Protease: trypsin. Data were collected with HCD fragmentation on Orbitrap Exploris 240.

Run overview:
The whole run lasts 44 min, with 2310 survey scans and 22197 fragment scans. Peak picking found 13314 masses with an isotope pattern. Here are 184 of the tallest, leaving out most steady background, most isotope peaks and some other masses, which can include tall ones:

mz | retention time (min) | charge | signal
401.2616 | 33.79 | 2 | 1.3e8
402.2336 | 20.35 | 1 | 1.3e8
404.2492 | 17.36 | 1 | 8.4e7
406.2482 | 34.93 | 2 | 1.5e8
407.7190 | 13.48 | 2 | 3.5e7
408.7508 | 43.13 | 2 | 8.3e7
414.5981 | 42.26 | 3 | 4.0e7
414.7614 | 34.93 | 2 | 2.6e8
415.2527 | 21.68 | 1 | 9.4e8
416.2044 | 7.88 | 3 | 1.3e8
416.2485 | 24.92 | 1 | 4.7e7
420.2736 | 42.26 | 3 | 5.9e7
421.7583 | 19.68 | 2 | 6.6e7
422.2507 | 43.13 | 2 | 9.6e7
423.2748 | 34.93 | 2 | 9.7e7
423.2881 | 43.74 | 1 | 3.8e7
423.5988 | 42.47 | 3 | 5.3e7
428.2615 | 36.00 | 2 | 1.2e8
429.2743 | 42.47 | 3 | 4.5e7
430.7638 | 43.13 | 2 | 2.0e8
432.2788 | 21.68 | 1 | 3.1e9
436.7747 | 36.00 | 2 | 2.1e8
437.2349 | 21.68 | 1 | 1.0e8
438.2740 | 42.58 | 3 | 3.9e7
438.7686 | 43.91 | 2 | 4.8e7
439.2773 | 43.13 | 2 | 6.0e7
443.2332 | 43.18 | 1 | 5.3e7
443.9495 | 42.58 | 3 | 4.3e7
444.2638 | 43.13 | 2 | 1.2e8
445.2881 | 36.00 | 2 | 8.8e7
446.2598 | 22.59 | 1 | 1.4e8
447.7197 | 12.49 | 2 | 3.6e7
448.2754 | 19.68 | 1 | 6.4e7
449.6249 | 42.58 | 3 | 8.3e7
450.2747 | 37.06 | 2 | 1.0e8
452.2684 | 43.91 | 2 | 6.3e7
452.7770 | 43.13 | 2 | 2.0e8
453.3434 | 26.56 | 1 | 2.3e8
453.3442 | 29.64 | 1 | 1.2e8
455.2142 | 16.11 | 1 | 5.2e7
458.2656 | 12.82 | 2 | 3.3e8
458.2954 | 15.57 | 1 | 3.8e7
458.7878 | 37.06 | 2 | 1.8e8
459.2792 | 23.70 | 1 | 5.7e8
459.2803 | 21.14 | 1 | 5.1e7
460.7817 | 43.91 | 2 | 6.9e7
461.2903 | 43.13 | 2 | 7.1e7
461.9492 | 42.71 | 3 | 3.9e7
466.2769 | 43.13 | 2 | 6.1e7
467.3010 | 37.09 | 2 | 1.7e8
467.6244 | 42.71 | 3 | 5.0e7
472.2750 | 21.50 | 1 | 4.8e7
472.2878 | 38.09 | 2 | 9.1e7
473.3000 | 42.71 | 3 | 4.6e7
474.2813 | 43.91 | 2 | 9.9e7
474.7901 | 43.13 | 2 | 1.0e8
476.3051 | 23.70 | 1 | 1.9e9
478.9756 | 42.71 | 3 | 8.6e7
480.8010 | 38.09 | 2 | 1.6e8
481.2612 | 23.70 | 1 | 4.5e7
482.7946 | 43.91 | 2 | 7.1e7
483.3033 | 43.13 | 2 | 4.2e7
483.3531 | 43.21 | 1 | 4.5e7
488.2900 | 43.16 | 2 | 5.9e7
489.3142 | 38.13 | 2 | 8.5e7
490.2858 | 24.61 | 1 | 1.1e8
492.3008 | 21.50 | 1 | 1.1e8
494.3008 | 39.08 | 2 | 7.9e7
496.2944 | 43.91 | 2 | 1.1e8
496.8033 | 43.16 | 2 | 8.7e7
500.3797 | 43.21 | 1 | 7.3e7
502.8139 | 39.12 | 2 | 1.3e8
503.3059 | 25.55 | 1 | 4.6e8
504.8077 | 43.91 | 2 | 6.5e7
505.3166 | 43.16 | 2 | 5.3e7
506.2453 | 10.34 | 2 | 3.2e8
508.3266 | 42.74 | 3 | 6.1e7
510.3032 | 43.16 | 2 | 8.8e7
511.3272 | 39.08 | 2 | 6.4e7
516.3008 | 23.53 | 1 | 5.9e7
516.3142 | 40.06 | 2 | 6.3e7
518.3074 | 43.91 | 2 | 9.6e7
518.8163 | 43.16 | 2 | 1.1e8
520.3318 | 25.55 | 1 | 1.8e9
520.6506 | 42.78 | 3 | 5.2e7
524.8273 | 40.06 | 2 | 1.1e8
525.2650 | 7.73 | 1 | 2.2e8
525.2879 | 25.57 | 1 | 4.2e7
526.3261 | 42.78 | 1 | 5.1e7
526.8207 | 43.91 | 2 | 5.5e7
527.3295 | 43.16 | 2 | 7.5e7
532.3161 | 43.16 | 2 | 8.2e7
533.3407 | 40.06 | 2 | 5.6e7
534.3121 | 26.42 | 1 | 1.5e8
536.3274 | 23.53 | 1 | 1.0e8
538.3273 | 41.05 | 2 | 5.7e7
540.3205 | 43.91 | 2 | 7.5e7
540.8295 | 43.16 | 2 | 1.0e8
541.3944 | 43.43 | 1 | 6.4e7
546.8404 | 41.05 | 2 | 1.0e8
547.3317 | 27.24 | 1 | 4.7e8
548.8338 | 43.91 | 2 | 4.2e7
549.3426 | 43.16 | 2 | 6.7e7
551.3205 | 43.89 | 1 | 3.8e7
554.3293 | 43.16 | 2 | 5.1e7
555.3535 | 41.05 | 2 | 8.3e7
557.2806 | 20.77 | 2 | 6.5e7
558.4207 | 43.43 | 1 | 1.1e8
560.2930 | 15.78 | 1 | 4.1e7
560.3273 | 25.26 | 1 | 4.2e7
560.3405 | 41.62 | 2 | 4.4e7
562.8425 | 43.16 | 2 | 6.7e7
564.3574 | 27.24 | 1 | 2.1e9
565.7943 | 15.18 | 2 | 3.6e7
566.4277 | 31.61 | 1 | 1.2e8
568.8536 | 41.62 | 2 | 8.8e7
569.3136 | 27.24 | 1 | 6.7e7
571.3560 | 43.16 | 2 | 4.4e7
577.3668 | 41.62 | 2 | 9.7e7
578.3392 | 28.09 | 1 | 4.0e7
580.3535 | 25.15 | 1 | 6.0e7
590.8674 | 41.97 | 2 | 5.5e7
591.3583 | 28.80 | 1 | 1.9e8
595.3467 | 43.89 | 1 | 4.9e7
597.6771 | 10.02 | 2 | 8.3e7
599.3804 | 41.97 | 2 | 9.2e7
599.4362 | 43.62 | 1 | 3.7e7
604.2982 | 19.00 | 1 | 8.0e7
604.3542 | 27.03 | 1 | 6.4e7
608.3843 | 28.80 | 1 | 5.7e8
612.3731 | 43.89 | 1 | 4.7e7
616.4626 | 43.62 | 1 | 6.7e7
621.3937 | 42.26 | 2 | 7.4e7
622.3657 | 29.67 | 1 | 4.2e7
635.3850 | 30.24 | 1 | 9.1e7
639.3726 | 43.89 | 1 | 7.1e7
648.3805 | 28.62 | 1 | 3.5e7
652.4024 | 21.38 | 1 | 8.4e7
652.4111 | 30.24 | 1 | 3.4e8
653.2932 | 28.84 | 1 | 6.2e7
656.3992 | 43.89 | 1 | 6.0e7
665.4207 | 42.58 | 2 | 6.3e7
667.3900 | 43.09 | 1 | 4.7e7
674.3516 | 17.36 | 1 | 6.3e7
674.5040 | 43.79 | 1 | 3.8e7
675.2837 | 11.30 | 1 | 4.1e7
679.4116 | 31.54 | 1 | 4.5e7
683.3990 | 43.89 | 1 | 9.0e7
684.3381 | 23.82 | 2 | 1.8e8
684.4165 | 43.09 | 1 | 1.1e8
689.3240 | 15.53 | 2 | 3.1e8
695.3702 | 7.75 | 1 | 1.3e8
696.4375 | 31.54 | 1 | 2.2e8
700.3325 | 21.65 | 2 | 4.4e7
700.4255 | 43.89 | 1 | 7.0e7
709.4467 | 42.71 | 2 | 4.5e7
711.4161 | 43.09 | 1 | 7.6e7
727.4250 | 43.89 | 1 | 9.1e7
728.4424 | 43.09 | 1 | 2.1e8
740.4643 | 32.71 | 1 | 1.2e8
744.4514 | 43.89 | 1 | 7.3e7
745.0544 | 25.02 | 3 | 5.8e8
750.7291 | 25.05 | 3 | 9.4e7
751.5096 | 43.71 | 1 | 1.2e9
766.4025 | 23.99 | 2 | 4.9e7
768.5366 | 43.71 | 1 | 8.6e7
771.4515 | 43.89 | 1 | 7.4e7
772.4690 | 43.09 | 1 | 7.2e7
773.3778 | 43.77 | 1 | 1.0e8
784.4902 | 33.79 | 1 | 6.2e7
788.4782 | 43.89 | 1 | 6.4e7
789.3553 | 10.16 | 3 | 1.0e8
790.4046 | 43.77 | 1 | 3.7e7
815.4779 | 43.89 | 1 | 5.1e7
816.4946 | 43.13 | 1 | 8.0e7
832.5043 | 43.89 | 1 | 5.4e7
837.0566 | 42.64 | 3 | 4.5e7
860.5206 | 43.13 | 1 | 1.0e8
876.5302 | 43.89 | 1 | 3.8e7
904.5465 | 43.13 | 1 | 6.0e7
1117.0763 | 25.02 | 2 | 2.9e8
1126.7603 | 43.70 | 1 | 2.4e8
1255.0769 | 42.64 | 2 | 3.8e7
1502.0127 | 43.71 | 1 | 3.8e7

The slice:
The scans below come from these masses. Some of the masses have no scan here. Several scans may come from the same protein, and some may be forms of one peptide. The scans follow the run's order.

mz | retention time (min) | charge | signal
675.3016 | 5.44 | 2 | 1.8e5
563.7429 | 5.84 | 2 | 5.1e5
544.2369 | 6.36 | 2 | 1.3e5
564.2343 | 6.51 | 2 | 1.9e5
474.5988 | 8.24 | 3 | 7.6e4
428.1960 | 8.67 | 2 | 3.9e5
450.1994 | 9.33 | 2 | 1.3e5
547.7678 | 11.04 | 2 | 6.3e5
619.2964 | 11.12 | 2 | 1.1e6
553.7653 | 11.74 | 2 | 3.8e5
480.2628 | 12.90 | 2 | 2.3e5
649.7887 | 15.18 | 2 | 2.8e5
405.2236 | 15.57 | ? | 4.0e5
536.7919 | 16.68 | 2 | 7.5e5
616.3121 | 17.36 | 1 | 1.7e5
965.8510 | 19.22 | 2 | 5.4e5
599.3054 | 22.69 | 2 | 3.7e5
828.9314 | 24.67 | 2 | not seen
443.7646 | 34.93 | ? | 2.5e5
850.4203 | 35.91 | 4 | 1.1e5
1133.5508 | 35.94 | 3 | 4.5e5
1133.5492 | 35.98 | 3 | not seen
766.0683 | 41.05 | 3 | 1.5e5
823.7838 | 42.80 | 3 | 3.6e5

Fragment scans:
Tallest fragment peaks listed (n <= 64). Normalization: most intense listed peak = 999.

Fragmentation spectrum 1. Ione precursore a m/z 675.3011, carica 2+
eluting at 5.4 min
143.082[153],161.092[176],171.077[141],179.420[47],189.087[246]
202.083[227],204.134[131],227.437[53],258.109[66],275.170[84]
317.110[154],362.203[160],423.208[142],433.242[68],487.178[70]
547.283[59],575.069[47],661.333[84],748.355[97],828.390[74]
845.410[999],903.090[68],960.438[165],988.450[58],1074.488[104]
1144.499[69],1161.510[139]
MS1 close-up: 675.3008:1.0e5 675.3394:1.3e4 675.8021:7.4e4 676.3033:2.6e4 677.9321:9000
Marked peaks:
161.092  a_2
171.077  b_2-H2O
189.087  b_2
202.083  int. SN
204.134  y_2
258.109  b_3-H2O
275.170  y_3
317.110  int. SND
362.203  y_4
423.208  y_9++
433.242  y_5
487.178  b_5-H2O
547.283  y_6
661.333  y_7
748.355  y_8
828.390  y_9-NH3
845.410  y_9
960.438  y_10
1074.488  y_11
1144.499  y_12-NH3
1161.510  y_12
First choice: STSNDPSNNASAGK
Certainty: 99%

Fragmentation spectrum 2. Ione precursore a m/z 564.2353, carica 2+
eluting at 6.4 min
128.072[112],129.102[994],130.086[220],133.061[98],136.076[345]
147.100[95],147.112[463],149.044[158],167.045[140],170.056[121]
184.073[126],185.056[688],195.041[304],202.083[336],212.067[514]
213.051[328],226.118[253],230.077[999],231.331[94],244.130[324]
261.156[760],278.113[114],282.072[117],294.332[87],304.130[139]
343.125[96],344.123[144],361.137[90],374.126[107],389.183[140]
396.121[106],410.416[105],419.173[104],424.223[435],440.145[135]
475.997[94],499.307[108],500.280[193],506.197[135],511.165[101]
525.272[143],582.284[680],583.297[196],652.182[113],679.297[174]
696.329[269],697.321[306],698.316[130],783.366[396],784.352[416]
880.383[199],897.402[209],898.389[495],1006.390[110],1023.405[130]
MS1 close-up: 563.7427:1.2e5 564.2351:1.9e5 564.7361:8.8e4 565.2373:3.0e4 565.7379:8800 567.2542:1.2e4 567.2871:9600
Marked peaks:
129.102  y_1-H2O
130.086  y_1-NH3
136.076  imm(Y)
147.112  y_1
202.083  a_2
212.067  b_2-H2O
213.051  b_2-NH3
230.077  b_2
244.130  y_2-NH3
261.156  y_2
278.113  int. YN
344.123  b_3
361.137  int. SN(+0.98)GT
424.223  y_3
525.272  y_4
582.284  y_5
679.297  y_6-H2O
697.321  y_6
784.352  y_7
880.383  y_8-H2O
898.389  y_8
First choice: DNNSN(+0.98)GTYNK
Certainty: 95%

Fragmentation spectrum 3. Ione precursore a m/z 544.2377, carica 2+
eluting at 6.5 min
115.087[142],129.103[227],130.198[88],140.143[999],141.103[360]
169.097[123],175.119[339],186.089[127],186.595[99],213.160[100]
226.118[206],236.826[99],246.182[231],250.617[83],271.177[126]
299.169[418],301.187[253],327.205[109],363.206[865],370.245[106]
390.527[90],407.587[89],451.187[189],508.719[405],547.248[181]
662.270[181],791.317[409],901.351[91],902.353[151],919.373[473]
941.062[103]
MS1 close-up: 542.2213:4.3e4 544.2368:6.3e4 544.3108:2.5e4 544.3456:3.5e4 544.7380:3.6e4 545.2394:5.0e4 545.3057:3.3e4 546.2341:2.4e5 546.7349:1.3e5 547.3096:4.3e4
Marked peaks:
141.103  a_2
169.097  b_2
175.119  y_1
451.187  y_7-H2O++
508.719  y_8++
547.248  y_4
662.270  y_5
791.317  y_6
902.353  y_7-NH3
919.373  y_7
First choice: APQEDEQDR
Certainty: 99%

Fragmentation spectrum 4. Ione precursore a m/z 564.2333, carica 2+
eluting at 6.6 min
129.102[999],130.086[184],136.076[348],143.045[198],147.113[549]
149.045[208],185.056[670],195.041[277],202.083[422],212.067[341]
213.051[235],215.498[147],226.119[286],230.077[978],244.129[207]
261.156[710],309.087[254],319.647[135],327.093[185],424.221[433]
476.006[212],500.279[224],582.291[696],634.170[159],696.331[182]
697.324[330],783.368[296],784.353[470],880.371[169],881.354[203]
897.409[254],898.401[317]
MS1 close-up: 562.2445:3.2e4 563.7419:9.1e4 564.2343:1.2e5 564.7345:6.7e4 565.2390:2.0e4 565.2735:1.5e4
Same precursor as scan 2 and at about the same time. Shared peaks include that scan's b_2, y_1, y_2, y_3, y_5, y_6, y_7 and y_8.
Marked peaks:
129.102  y_1-H2O
130.086  y_1-NH3
136.076  imm(Y)
147.113  y_1
202.083  a_2
212.067  b_2-H2O
213.051  b_2-NH3
230.077  b_2
244.129  y_2-NH3
261.156  y_2
327.093  b_3-NH3
424.221  y_3
582.291  y_5
697.324  y_6
784.353  y_7
880.371  y_8-H2O
881.354  y_8-NH3
898.401  y_8
First choice: DNNSN(+0.98)GTYNK
Certainty: 95%

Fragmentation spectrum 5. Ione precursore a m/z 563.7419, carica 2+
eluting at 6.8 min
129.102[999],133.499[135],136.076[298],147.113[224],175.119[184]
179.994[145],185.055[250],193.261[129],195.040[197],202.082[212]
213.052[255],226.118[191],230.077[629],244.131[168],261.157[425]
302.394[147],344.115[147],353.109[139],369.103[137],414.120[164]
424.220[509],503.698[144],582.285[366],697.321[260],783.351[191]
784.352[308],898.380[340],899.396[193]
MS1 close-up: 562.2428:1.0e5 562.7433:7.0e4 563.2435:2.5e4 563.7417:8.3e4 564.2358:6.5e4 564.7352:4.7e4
Against scan 4, the neutral mass is about 0.98 Da lighter. The peaks in common include scan 4's b_2, y_1, y_2, y_3 and y_5. Shifted by that mass: scan 4's y_7 to 783.351.
Marked peaks:
129.102  y_1-H2O
136.076  imm(Y)
147.113  y_1
202.082  a_2
213.052  b_2-NH3
230.077  b_2
244.131  y_2-NH3
261.157  y_2
344.115  b_3
414.120  b_4-NH3
424.220  y_3
582.285  y_5
783.351  y_7
First choice: DNNSNGTYNK
Certainty: 99%

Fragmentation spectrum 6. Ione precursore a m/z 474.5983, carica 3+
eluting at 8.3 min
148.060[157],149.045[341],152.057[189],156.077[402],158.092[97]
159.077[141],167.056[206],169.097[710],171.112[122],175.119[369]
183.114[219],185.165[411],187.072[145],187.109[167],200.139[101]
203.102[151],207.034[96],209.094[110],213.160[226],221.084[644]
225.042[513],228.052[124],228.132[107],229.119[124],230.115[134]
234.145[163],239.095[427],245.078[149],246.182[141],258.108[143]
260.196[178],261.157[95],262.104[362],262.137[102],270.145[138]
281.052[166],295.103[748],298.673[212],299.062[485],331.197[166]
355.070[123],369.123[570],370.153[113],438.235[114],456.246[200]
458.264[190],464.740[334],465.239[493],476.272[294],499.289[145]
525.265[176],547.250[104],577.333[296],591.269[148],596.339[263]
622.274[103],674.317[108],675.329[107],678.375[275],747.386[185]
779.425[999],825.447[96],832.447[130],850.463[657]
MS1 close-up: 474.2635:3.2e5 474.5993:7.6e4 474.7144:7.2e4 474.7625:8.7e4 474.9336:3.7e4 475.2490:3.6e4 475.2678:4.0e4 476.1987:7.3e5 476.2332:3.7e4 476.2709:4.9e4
Marked peaks:
234.145  y_2
298.673  y_6++
331.197  y_3
499.289  y_5
596.339  y_6
825.447  b_8
First choice: KKEEAPAAPPAPSK selected as M+1
Certainty: 30%

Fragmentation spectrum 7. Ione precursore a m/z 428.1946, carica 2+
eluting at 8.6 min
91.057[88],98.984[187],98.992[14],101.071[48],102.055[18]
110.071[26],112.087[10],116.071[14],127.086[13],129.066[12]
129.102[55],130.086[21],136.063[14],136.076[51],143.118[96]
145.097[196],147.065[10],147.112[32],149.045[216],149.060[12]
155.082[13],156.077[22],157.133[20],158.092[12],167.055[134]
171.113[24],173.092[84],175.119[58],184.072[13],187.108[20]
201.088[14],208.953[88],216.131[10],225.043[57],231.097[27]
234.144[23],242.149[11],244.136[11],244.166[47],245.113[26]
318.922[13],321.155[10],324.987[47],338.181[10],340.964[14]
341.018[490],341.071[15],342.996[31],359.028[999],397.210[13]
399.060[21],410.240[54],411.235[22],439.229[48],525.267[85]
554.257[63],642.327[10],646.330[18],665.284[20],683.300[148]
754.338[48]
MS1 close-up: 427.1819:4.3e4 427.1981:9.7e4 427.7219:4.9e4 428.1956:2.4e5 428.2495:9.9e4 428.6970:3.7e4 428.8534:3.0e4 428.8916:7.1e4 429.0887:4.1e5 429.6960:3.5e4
Marked peaks:
102.055  imm(E)
112.087  imm(R-NH3)
136.076  imm(Y)
145.097  a_2
155.082  b_2-H2O
158.092  y_1-NH3
173.092  b_2
175.119  y_1
321.155  y_2-NH3
338.181  y_2
439.229  y_3
554.257  y_4
665.284  y_5-H2O
683.300  y_5
754.338  y_6
First choice: TAEDTYR
Certainty: 99%

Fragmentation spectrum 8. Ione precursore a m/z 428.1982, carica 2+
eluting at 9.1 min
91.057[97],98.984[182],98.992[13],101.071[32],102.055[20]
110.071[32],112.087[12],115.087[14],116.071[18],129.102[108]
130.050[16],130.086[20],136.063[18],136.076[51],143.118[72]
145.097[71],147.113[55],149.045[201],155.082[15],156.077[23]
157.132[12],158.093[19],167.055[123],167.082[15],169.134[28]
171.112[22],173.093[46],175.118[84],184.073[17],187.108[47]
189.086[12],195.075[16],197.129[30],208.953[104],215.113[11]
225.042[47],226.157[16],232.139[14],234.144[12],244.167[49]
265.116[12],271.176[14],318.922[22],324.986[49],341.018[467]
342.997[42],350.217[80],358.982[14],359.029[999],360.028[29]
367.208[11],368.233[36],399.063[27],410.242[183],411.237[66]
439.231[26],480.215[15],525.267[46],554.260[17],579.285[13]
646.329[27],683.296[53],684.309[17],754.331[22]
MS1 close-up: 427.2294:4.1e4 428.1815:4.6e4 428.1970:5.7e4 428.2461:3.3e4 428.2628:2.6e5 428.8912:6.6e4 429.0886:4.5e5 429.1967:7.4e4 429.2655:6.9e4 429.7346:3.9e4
The same precursor as scan 7 and at about the same time. Recurring here: that scan's b_2, y_1, y_3, y_4, y_5 and y_6.
Marked peaks:
102.055  imm(E)
112.087  imm(R-NH3)
136.076  imm(Y)
145.097  a_2
155.082  b_2-H2O
158.093  y_1-NH3
173.093  b_2
175.118  y_1
439.231  y_3
554.260  y_4
683.296  y_5
754.331  y_6
First choice: TAEDTYR
Certainty: 90%

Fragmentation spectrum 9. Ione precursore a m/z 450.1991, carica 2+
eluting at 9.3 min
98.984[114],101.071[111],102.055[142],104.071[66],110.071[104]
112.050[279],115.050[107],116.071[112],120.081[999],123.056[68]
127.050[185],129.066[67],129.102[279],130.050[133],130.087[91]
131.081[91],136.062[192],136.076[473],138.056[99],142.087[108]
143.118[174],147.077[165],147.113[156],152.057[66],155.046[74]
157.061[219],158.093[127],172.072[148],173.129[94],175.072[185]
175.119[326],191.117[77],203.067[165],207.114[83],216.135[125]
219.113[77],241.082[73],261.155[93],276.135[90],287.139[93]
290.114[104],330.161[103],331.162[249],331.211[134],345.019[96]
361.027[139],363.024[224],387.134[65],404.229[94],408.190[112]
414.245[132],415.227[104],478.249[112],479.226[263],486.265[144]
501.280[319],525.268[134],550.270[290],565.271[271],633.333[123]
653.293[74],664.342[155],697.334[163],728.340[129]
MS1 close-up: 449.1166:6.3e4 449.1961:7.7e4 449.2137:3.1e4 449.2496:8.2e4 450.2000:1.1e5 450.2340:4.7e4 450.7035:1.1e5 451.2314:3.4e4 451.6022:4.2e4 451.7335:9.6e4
Marked peaks:
120.081  imm(F)
129.102  y_1-H2O
130.087  y_1-NH3
147.113  y_1
175.072  a_2
203.067  b_2
261.155  y_2
408.190  y_3
415.227  y_4-CH4SO
479.226  y_4
486.265  y_5-CH4SO
550.270  y_5
633.333  y_6-CH4SO
697.334  y_6
First choice: SDFAAM(+15.99)NK
Certainty: 99%

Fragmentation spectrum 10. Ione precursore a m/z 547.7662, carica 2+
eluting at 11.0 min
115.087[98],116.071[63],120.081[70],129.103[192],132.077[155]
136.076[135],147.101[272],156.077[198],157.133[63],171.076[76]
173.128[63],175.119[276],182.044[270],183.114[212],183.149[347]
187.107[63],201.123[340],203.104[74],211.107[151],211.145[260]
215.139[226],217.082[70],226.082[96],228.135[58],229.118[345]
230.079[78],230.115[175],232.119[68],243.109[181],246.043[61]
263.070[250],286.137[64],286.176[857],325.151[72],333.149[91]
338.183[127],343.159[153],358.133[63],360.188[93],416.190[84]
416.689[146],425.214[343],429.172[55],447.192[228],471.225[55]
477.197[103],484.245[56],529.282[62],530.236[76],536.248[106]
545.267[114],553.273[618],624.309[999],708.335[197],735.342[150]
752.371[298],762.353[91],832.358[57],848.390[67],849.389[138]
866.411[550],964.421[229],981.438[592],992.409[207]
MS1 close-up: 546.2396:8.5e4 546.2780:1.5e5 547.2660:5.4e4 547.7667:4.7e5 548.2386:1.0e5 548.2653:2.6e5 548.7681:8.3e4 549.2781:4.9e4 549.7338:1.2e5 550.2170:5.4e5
Marked peaks:
136.076  imm(Y)
175.119  y_1
201.123  a_2
211.107  b_2-H2O
229.118  b_2
230.079  int. DN
243.109  int. NQ
325.151  b_3-H2O
338.183  y_2
343.159  b_3
358.133  int. DNQ
425.214  y_3
429.172  int. DNQA
471.225  b_4
536.248  y_4-NH3
553.273  y_4
624.309  y_5
735.342  y_6-NH3
752.371  y_6
849.389  y_7-NH3
866.411  y_7
964.421  y_8-NH3
981.438  y_8
First choice: LDNQAQSYR
Certainty: 75%

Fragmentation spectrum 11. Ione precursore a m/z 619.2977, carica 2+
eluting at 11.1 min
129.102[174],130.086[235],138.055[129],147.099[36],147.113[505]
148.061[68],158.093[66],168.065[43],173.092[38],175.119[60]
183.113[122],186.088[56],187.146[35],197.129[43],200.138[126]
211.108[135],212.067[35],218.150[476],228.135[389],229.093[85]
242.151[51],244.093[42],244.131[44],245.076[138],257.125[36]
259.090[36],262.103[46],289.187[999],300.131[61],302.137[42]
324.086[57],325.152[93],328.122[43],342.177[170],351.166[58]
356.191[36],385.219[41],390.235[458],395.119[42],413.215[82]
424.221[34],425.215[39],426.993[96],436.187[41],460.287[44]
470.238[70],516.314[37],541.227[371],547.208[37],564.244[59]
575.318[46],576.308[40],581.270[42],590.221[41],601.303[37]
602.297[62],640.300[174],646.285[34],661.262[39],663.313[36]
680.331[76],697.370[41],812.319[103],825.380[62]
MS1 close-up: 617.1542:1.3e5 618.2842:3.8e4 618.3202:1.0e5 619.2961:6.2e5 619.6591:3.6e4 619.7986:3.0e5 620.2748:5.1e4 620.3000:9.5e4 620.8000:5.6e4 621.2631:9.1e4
Marked peaks:
129.102  y_1-H2O
130.086  y_1-NH3
147.113  y_1
158.093  int. NA-CO
173.092  int. TA
186.088  int. NA
200.138  a_2
211.108  b_2-NH3
218.150  y_2
228.135  b_2
229.093  int. NN
244.131  int. TAA
257.125  int. AGQ
289.187  y_3
300.131  int. NNA
324.086  int. C(+47.98)TA
325.152  b_3-NH3
342.177  b_3
356.191  int. AGQV
385.219  a_4
390.235  y_4
413.215  b_4
470.238  b_5
541.227  y_5
581.270  b_6-NH3
640.300  y_6
680.331  b_7-NH3
697.370  b_7
825.380  y_8
First choice: LNNAGQVC(+47.98)TAAK
Certainty: 90%

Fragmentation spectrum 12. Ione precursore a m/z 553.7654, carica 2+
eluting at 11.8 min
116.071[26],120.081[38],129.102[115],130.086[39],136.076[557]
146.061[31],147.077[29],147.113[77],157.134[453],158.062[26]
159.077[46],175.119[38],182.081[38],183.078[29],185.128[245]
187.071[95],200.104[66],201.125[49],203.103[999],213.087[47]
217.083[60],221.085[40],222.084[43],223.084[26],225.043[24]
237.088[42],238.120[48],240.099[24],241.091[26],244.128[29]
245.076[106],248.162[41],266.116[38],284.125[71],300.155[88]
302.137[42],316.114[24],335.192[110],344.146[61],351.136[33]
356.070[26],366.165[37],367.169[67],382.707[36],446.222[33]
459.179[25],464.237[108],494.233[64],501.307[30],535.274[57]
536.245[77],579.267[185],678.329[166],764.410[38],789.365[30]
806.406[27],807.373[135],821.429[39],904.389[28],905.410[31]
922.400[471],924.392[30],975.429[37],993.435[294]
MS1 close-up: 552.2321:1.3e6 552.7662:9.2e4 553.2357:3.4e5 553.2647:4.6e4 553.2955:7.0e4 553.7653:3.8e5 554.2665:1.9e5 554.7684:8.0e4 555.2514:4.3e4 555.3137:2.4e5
Marked peaks:
129.102  y_1-H2O
130.086  y_1-NH3
147.113  y_1
157.134  a_2
159.077  int. AD-CO
185.128  b_2
187.071  int. AD
217.083  int. ES
245.076  int. DE
248.162  y_2
300.155  b_3
316.114  int. ADE
335.192  y_3
344.146  int. DEV
446.222  y_4-H2O
464.237  y_4
579.267  y_5
678.329  y_6
789.365  y_7-H2O
807.373  y_7
904.389  y_8-H2O
922.400  y_8
975.429  y_9-H2O
993.435  y_9
First choice: LADEVDESTK
Certainty: 99%

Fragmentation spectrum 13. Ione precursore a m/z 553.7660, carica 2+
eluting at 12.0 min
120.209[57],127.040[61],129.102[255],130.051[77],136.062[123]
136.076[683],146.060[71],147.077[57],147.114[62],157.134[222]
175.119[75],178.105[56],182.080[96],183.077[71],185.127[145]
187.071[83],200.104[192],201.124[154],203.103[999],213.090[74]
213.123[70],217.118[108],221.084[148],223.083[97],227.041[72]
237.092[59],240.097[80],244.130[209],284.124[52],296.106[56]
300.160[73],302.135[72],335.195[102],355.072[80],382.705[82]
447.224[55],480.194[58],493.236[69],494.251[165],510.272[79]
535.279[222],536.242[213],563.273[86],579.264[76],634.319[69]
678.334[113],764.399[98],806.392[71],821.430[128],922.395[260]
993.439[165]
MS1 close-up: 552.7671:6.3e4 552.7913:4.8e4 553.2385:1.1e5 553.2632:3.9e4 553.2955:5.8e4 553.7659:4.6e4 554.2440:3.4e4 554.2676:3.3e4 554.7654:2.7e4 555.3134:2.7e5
Same precursor as scan 12 and at about the same time. The peaks in common include scan 12's b_2, b_3, y_1, y_3, y_5, y_6, y_8 and y_9.
Marked peaks:
129.102  y_1-H2O
147.114  y_1
157.134  a_2
185.127  b_2
300.160  b_3
335.195  y_3
579.264  y_5
678.334  y_6
922.395  y_8
993.439  y_9
First choice: LADEVDESTK
Certainty: 99%

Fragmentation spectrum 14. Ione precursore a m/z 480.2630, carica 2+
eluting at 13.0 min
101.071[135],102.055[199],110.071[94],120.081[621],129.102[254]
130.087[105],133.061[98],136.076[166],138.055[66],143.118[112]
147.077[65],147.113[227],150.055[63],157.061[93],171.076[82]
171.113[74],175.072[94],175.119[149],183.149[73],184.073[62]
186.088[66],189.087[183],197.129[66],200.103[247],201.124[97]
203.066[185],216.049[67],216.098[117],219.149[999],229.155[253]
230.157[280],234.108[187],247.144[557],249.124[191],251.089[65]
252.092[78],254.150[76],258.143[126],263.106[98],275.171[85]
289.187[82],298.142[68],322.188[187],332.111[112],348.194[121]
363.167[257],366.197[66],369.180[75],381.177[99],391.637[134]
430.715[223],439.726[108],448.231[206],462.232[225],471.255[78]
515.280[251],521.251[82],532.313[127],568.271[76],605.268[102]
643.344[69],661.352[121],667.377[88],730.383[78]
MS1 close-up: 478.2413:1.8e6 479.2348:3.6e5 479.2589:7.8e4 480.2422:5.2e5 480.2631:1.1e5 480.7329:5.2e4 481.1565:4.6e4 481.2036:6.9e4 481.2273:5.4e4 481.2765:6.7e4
Marked peaks:
101.071  a_1
102.055  imm(E)
129.102  y_1-H2O
130.087  y_1-NH3
147.113  y_1
186.088  b_2
258.143  y_2-NH3
275.171  y_2
471.255  precursor-H2O++
515.280  y_5-NH3
532.313  y_5
568.271  b_6-H2O
643.344  y_6-H2O
661.352  y_6
First choice: QGIESAVQK
Certainty: 85%
Other contenders: AQVESAVQK, probability 5%
The fragments do not clearly separate these candidates.

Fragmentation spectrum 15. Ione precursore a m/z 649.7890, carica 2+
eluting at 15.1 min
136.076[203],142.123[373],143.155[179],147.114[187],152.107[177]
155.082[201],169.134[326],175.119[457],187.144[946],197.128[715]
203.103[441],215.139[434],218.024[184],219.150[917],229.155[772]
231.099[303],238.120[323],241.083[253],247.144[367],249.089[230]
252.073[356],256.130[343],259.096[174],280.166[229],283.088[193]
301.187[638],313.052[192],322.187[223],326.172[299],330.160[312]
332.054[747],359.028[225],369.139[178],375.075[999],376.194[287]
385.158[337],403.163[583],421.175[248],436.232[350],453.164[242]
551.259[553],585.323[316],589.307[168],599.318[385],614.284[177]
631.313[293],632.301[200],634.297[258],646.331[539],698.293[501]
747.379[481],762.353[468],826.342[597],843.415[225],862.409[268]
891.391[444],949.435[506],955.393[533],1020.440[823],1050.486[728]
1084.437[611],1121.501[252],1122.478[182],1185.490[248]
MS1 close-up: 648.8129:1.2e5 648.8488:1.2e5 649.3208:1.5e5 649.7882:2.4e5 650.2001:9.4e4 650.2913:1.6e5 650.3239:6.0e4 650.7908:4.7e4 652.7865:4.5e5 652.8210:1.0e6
Marked peaks:
175.119  y_1
187.144  a_2
197.128  b_2-H2O
215.139  b_2
322.187  y_2
326.172  b_3-H2O
436.232  y_3
551.259  y_4
634.297  y_5-CH4SO
698.293  y_5
762.353  y_6-CH4SO
826.342  y_6
891.391  y_7-CH4SO
955.393  y_7
1020.440  y_8-CH4SO
1084.437  y_8
1185.490  y_9
First choice: LTEEQM(+15.99)DNFR
Certainty: 99%

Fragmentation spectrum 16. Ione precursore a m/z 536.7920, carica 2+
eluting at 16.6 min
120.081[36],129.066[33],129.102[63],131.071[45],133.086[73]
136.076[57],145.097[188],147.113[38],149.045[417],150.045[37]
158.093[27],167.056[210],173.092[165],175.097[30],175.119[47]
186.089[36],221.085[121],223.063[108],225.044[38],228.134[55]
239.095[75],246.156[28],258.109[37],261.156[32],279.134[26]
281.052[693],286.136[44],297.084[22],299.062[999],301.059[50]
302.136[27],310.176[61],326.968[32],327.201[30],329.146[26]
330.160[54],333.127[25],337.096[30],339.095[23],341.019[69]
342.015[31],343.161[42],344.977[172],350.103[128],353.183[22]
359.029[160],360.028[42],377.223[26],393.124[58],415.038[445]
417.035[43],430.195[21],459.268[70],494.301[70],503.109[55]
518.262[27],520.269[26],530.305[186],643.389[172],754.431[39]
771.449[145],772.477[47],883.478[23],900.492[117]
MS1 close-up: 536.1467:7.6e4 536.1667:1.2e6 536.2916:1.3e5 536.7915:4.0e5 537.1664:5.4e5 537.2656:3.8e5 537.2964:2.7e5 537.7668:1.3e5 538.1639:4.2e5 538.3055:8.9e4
Marked peaks:
145.097  a_2
158.093  y_1-NH3
173.092  b_2
175.119  y_1
246.156  y_2
302.136  b_3
430.195  b_4
459.268  y_4
530.305  y_5
643.389  y_6
771.449  y_7
900.492  y_8
First choice: TAEQLANVAR
Certainty: 99%

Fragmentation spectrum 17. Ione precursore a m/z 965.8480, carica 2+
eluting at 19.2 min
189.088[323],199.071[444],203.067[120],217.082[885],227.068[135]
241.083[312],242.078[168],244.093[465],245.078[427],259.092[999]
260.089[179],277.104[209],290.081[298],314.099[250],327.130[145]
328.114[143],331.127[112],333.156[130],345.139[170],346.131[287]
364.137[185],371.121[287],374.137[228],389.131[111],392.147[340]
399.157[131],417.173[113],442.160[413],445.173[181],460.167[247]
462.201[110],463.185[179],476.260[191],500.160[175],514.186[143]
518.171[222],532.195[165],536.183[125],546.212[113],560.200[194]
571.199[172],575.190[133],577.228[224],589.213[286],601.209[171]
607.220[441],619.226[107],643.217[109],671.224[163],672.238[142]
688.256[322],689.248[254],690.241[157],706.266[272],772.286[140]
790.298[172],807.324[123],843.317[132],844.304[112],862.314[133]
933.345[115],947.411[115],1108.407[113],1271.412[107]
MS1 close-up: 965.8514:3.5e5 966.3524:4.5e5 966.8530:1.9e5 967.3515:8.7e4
Marked peaks:
203.067  int. DS
217.082  a_2
227.068  b_2-H2O
242.078  int. GDS-H2O
244.093  int. NE
245.078  b_2
259.092  y_2-H2O
260.089  int. GDS
277.104  y_2
327.130  int. NET-H2O
331.127  int. AGDS
333.156  int. FAN
345.139  int. NET
346.131  y_3-H2O
364.137  y_3
374.137  b_3-H2O
389.131  int. ADDS
392.147  b_3
445.173  b_4-H2O
462.201  int. FANE
463.185  b_4
518.171  y_5-H2O
536.183  y_5
560.200  b_5-NH3
577.228  b_5
589.213  y_6-H2O
607.220  y_6
688.256  b_6-H2O
689.248  b_6-NH3
706.266  b_6
790.298  b_7-NH3
807.324  b_7
1108.407  b_10
First choice: EDFANETADDSEAGDSEE
Certainty: 99%

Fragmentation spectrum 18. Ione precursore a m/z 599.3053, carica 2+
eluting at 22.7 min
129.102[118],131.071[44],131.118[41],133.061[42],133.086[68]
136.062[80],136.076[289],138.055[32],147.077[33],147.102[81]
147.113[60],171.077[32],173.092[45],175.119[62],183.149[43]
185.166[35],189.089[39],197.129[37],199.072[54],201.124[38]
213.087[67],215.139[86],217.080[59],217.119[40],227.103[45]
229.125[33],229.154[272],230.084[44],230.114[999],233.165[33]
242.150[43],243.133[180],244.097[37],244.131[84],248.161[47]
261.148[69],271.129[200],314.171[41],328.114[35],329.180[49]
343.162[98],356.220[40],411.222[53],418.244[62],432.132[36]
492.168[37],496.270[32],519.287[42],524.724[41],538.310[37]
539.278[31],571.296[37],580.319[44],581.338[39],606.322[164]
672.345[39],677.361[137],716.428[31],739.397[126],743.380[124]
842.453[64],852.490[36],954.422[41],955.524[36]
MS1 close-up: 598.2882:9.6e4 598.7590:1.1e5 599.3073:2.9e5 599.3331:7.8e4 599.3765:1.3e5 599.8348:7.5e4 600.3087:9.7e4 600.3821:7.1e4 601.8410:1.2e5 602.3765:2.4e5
Marked peaks:
129.102  y_1-H2O
136.076  imm(Y)
147.113  y_1
189.089  a_2
199.072  b_2-H2O
217.080  b_2
248.161  y_2
328.114  b_3-H2O
411.222  y_3
739.397  y_6
852.490  y_7
First choice: ESEISQLYTK
Certainty: 99%

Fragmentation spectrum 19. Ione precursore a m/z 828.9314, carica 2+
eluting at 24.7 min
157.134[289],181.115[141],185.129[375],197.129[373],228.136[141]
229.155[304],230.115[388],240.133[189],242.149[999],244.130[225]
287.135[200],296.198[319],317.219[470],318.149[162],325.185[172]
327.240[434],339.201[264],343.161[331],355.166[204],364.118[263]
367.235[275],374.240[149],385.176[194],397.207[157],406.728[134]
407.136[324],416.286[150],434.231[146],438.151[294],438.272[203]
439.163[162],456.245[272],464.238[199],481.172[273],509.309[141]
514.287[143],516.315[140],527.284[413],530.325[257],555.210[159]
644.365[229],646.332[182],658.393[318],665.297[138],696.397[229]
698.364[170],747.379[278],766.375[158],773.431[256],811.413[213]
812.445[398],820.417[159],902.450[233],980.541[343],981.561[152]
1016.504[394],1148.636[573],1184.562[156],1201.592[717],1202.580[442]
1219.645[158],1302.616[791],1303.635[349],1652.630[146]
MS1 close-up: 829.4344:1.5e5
Marked peaks:
157.134  a_2
185.129  b_2
242.149  b_3
287.135  int. TGQ
317.219  y_3
416.286  y_4
438.272  b_5-H2O
530.325  y_5
658.393  y_6
820.417  precursor-NH3++
902.450  y_8
1016.504  y_9
1184.562  y_11-NH3
1201.592  y_11
1302.616  y_12
First choice: LAGLTGQNEDQNVGIK
Certainty: 99%

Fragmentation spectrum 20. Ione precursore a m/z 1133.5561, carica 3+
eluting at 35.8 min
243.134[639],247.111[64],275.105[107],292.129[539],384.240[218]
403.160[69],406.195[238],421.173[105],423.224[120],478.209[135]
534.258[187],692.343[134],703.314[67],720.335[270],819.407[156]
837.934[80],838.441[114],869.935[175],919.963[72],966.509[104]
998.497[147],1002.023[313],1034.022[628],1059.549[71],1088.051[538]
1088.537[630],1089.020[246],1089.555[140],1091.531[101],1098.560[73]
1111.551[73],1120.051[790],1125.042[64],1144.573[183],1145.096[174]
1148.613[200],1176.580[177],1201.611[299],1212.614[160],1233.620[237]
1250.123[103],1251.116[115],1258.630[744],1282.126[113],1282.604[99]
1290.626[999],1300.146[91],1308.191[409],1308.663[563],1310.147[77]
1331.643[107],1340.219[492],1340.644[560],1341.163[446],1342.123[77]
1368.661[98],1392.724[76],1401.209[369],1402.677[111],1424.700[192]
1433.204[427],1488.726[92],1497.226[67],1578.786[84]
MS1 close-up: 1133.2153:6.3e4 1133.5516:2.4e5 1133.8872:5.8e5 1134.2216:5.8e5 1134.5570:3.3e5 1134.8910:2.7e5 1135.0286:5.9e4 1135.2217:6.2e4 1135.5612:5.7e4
Marked peaks:
243.134  b_2
292.129  int. YQ
403.160  int. EYQ-H2O
406.195  b_3
421.173  int. EYQ
478.209  int. YQW
534.258  b_4
692.343  a_5
703.314  b_5-NH3
720.335  b_5
819.407  b_6
837.934  y_16-CH4SO++
838.441  y_16-CH4SO++ 13C
869.935  y_16++
998.497  y_19++
1002.023  y_20-CH4SO++
1034.022  y_20++
1088.051  y_22-CH4SO++
1091.531  y_21++
1098.560  y_10
1111.551  y_22-NH3++
1120.051  y_22++
1148.613  y_11-CH4SO
1176.580  y_23++
1201.611  y_24-CH4SO++
1212.614  y_11
1233.620  y_24++
1258.630  y_25-CH4SO++
1282.126  y_25-NH3++
1290.626  y_25++
1331.643  y_26-NH3++
1401.209  y_27-CH4SO++
1424.700  y_13
1433.204  y_27++
1488.726  y_28-NH3++
1497.226  y_28++
1578.786  y_29++
First choice: LEYQWVNNIGDAGTVGTRPDNGM(+15.99)LSLGVSYR
Certainty: 99%

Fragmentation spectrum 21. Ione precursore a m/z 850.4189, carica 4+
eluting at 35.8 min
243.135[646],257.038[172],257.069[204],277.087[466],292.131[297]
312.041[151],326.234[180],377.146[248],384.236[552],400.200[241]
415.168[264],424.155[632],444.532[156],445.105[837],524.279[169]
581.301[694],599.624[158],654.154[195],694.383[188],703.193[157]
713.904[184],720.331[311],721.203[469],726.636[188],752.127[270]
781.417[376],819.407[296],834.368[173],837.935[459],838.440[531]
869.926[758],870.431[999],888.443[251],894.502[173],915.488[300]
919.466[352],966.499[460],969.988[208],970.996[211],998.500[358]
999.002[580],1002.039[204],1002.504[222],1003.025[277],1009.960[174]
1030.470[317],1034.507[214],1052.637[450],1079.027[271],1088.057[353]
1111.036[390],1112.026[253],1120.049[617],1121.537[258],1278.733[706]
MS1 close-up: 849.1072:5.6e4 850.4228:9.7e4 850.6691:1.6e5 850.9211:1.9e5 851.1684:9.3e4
Same neutral mass as scan 20, at another charge and at about the same time. Recurring here: that scan's b_2, b_5, b_6, y_16++, y_19++ and y_22++.
Marked peaks:
243.135  b_2
400.200  int. WVN
524.279  y_4
581.301  y_5
694.383  y_6
720.331  b_5
781.417  y_7
819.407  b_6
869.926  y_16++
870.431  y_16++ 13C
894.502  y_8
919.466  y_17++
966.499  y_19-CH4SO++
969.988  y_18++
998.500  y_19++
999.002  y_19++ 13C
1030.470  b_8-NH3
1111.036  y_22-H2O++
1120.049  y_22++
First choice: LEYQWVNNIGDAGTVGTRPDNGM(+15.99)LSLGVSYR
Certainty: 90%

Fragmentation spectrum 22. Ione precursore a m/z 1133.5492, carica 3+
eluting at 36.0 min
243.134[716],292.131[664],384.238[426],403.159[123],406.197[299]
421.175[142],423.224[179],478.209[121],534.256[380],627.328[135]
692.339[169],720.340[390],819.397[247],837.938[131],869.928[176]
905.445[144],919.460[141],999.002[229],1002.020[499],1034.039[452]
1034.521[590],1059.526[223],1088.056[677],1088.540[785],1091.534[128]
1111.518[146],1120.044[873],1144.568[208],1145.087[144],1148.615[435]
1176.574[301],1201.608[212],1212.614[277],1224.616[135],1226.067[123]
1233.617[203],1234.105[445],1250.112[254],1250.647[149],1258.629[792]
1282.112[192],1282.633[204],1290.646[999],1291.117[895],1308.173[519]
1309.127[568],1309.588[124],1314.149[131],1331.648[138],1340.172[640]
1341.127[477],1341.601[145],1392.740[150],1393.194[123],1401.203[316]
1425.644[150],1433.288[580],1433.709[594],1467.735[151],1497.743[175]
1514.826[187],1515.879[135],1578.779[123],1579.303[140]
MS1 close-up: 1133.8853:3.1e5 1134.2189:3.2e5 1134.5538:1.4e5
The same precursor as scan 20 and at about the same time. Shared peaks include scan 20's y_11, y_16++, y_21++, y_22++, y_23++, y_24++, y_25++ and y_29++.
Marked peaks:
243.134  b_2
403.159  int. EYQ-H2O
406.197  b_3
421.175  int. EYQ
478.209  int. YQW
534.256  b_4
692.339  a_5
720.340  b_5
819.397  b_6
837.938  y_16-CH4SO++
869.928  y_16++
919.460  y_17++
1091.534  y_21++
1111.518  y_22-NH3++
1120.044  y_22++
1148.615  y_11-CH4SO
1176.574  y_23++
1201.608  y_24-CH4SO++
1212.614  y_11
1224.616  y_24-H2O++
1233.617  y_24++
1258.629  y_25-CH4SO++
1282.112  y_25-NH3++
1290.646  y_25++
1308.173  y_26-CH4SO++
1331.648  y_26-NH3++
1340.172  y_26++
1578.779  y_29++
First choice: LEYQWVNNIGDAGTVGTRPDNGM(+15.99)LSLGVSYR
Certainty: 90%

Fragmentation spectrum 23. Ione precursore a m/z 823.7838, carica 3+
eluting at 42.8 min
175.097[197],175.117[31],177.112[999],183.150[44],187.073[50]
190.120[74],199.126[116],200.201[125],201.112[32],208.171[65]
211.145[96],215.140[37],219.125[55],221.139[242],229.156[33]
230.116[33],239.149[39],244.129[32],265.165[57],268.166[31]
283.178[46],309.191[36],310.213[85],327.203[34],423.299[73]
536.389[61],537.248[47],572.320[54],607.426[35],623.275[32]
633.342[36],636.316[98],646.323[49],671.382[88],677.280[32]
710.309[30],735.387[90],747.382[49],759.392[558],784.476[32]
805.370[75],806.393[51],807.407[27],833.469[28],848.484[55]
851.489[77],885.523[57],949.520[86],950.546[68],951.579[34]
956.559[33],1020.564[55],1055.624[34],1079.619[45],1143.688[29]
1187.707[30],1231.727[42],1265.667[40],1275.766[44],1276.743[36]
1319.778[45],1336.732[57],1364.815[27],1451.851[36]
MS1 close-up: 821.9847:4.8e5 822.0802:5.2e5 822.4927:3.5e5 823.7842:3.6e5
Marked peaks:
175.117  y_1
183.150  a_2
211.145  b_2
310.213  b_3
423.299  b_4
536.389  b_5
537.248  y_4
572.320  y_5-CH4SO
607.426  b_6
636.316  y_5
735.387  y_6
784.476  y_7-CH4SO
833.469  b_8-H2O
848.484  y_7
851.489  b_8
885.523  y_8-CH4SO
949.520  y_8
950.546  b_9
956.559  y_9-CH4SO
1020.564  y_9
1079.619  b_10
1265.667  b_12
1336.732  b_13
First choice: PLVIIAEDVEGEALATLVVNTM(+15.99)R
Certainty: 99%

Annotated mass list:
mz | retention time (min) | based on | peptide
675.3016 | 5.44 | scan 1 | STSNDPSNNASAGK
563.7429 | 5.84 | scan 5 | DNNSNGTYNK
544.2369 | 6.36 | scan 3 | APQEDEQDR
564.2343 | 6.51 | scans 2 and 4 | DNNSN(+0.98)GTYNK
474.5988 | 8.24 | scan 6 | KKEEAPAAPPAPSK selected as M+1 (only a guess)
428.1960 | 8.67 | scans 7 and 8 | TAEDTYR
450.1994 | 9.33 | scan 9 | SDFAAM(+15.99)NK
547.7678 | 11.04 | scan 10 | LDNQAQSYR (uncertain)
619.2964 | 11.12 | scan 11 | LNNAGQVC(+47.98)TAAK
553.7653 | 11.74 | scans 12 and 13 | LADEVDESTK
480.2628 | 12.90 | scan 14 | QGIESAVQK
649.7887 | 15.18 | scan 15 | LTEEQM(+15.99)DNFR
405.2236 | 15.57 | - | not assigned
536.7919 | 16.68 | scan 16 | TAEQLANVAR
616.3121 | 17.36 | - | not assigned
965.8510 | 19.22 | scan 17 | EDFANETADDSEAGDSEE
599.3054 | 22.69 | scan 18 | ESEISQLYTK
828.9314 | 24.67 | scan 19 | LAGLTGQNEDQNVGIK
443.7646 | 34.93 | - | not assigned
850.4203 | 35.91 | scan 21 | LEYQWVNNIGDAGTVGTRPDNGM(+15.99)LSLGVSYR
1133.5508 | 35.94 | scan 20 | LEYQWVNNIGDAGTVGTRPDNGM(+15.99)LSLGVSYR
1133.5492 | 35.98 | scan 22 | LEYQWVNNIGDAGTVGTRPDNGM(+15.99)LSLGVSYR
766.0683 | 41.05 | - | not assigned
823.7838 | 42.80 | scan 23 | PLVIIAEDVEGEALATLVVNTM(+15.99)R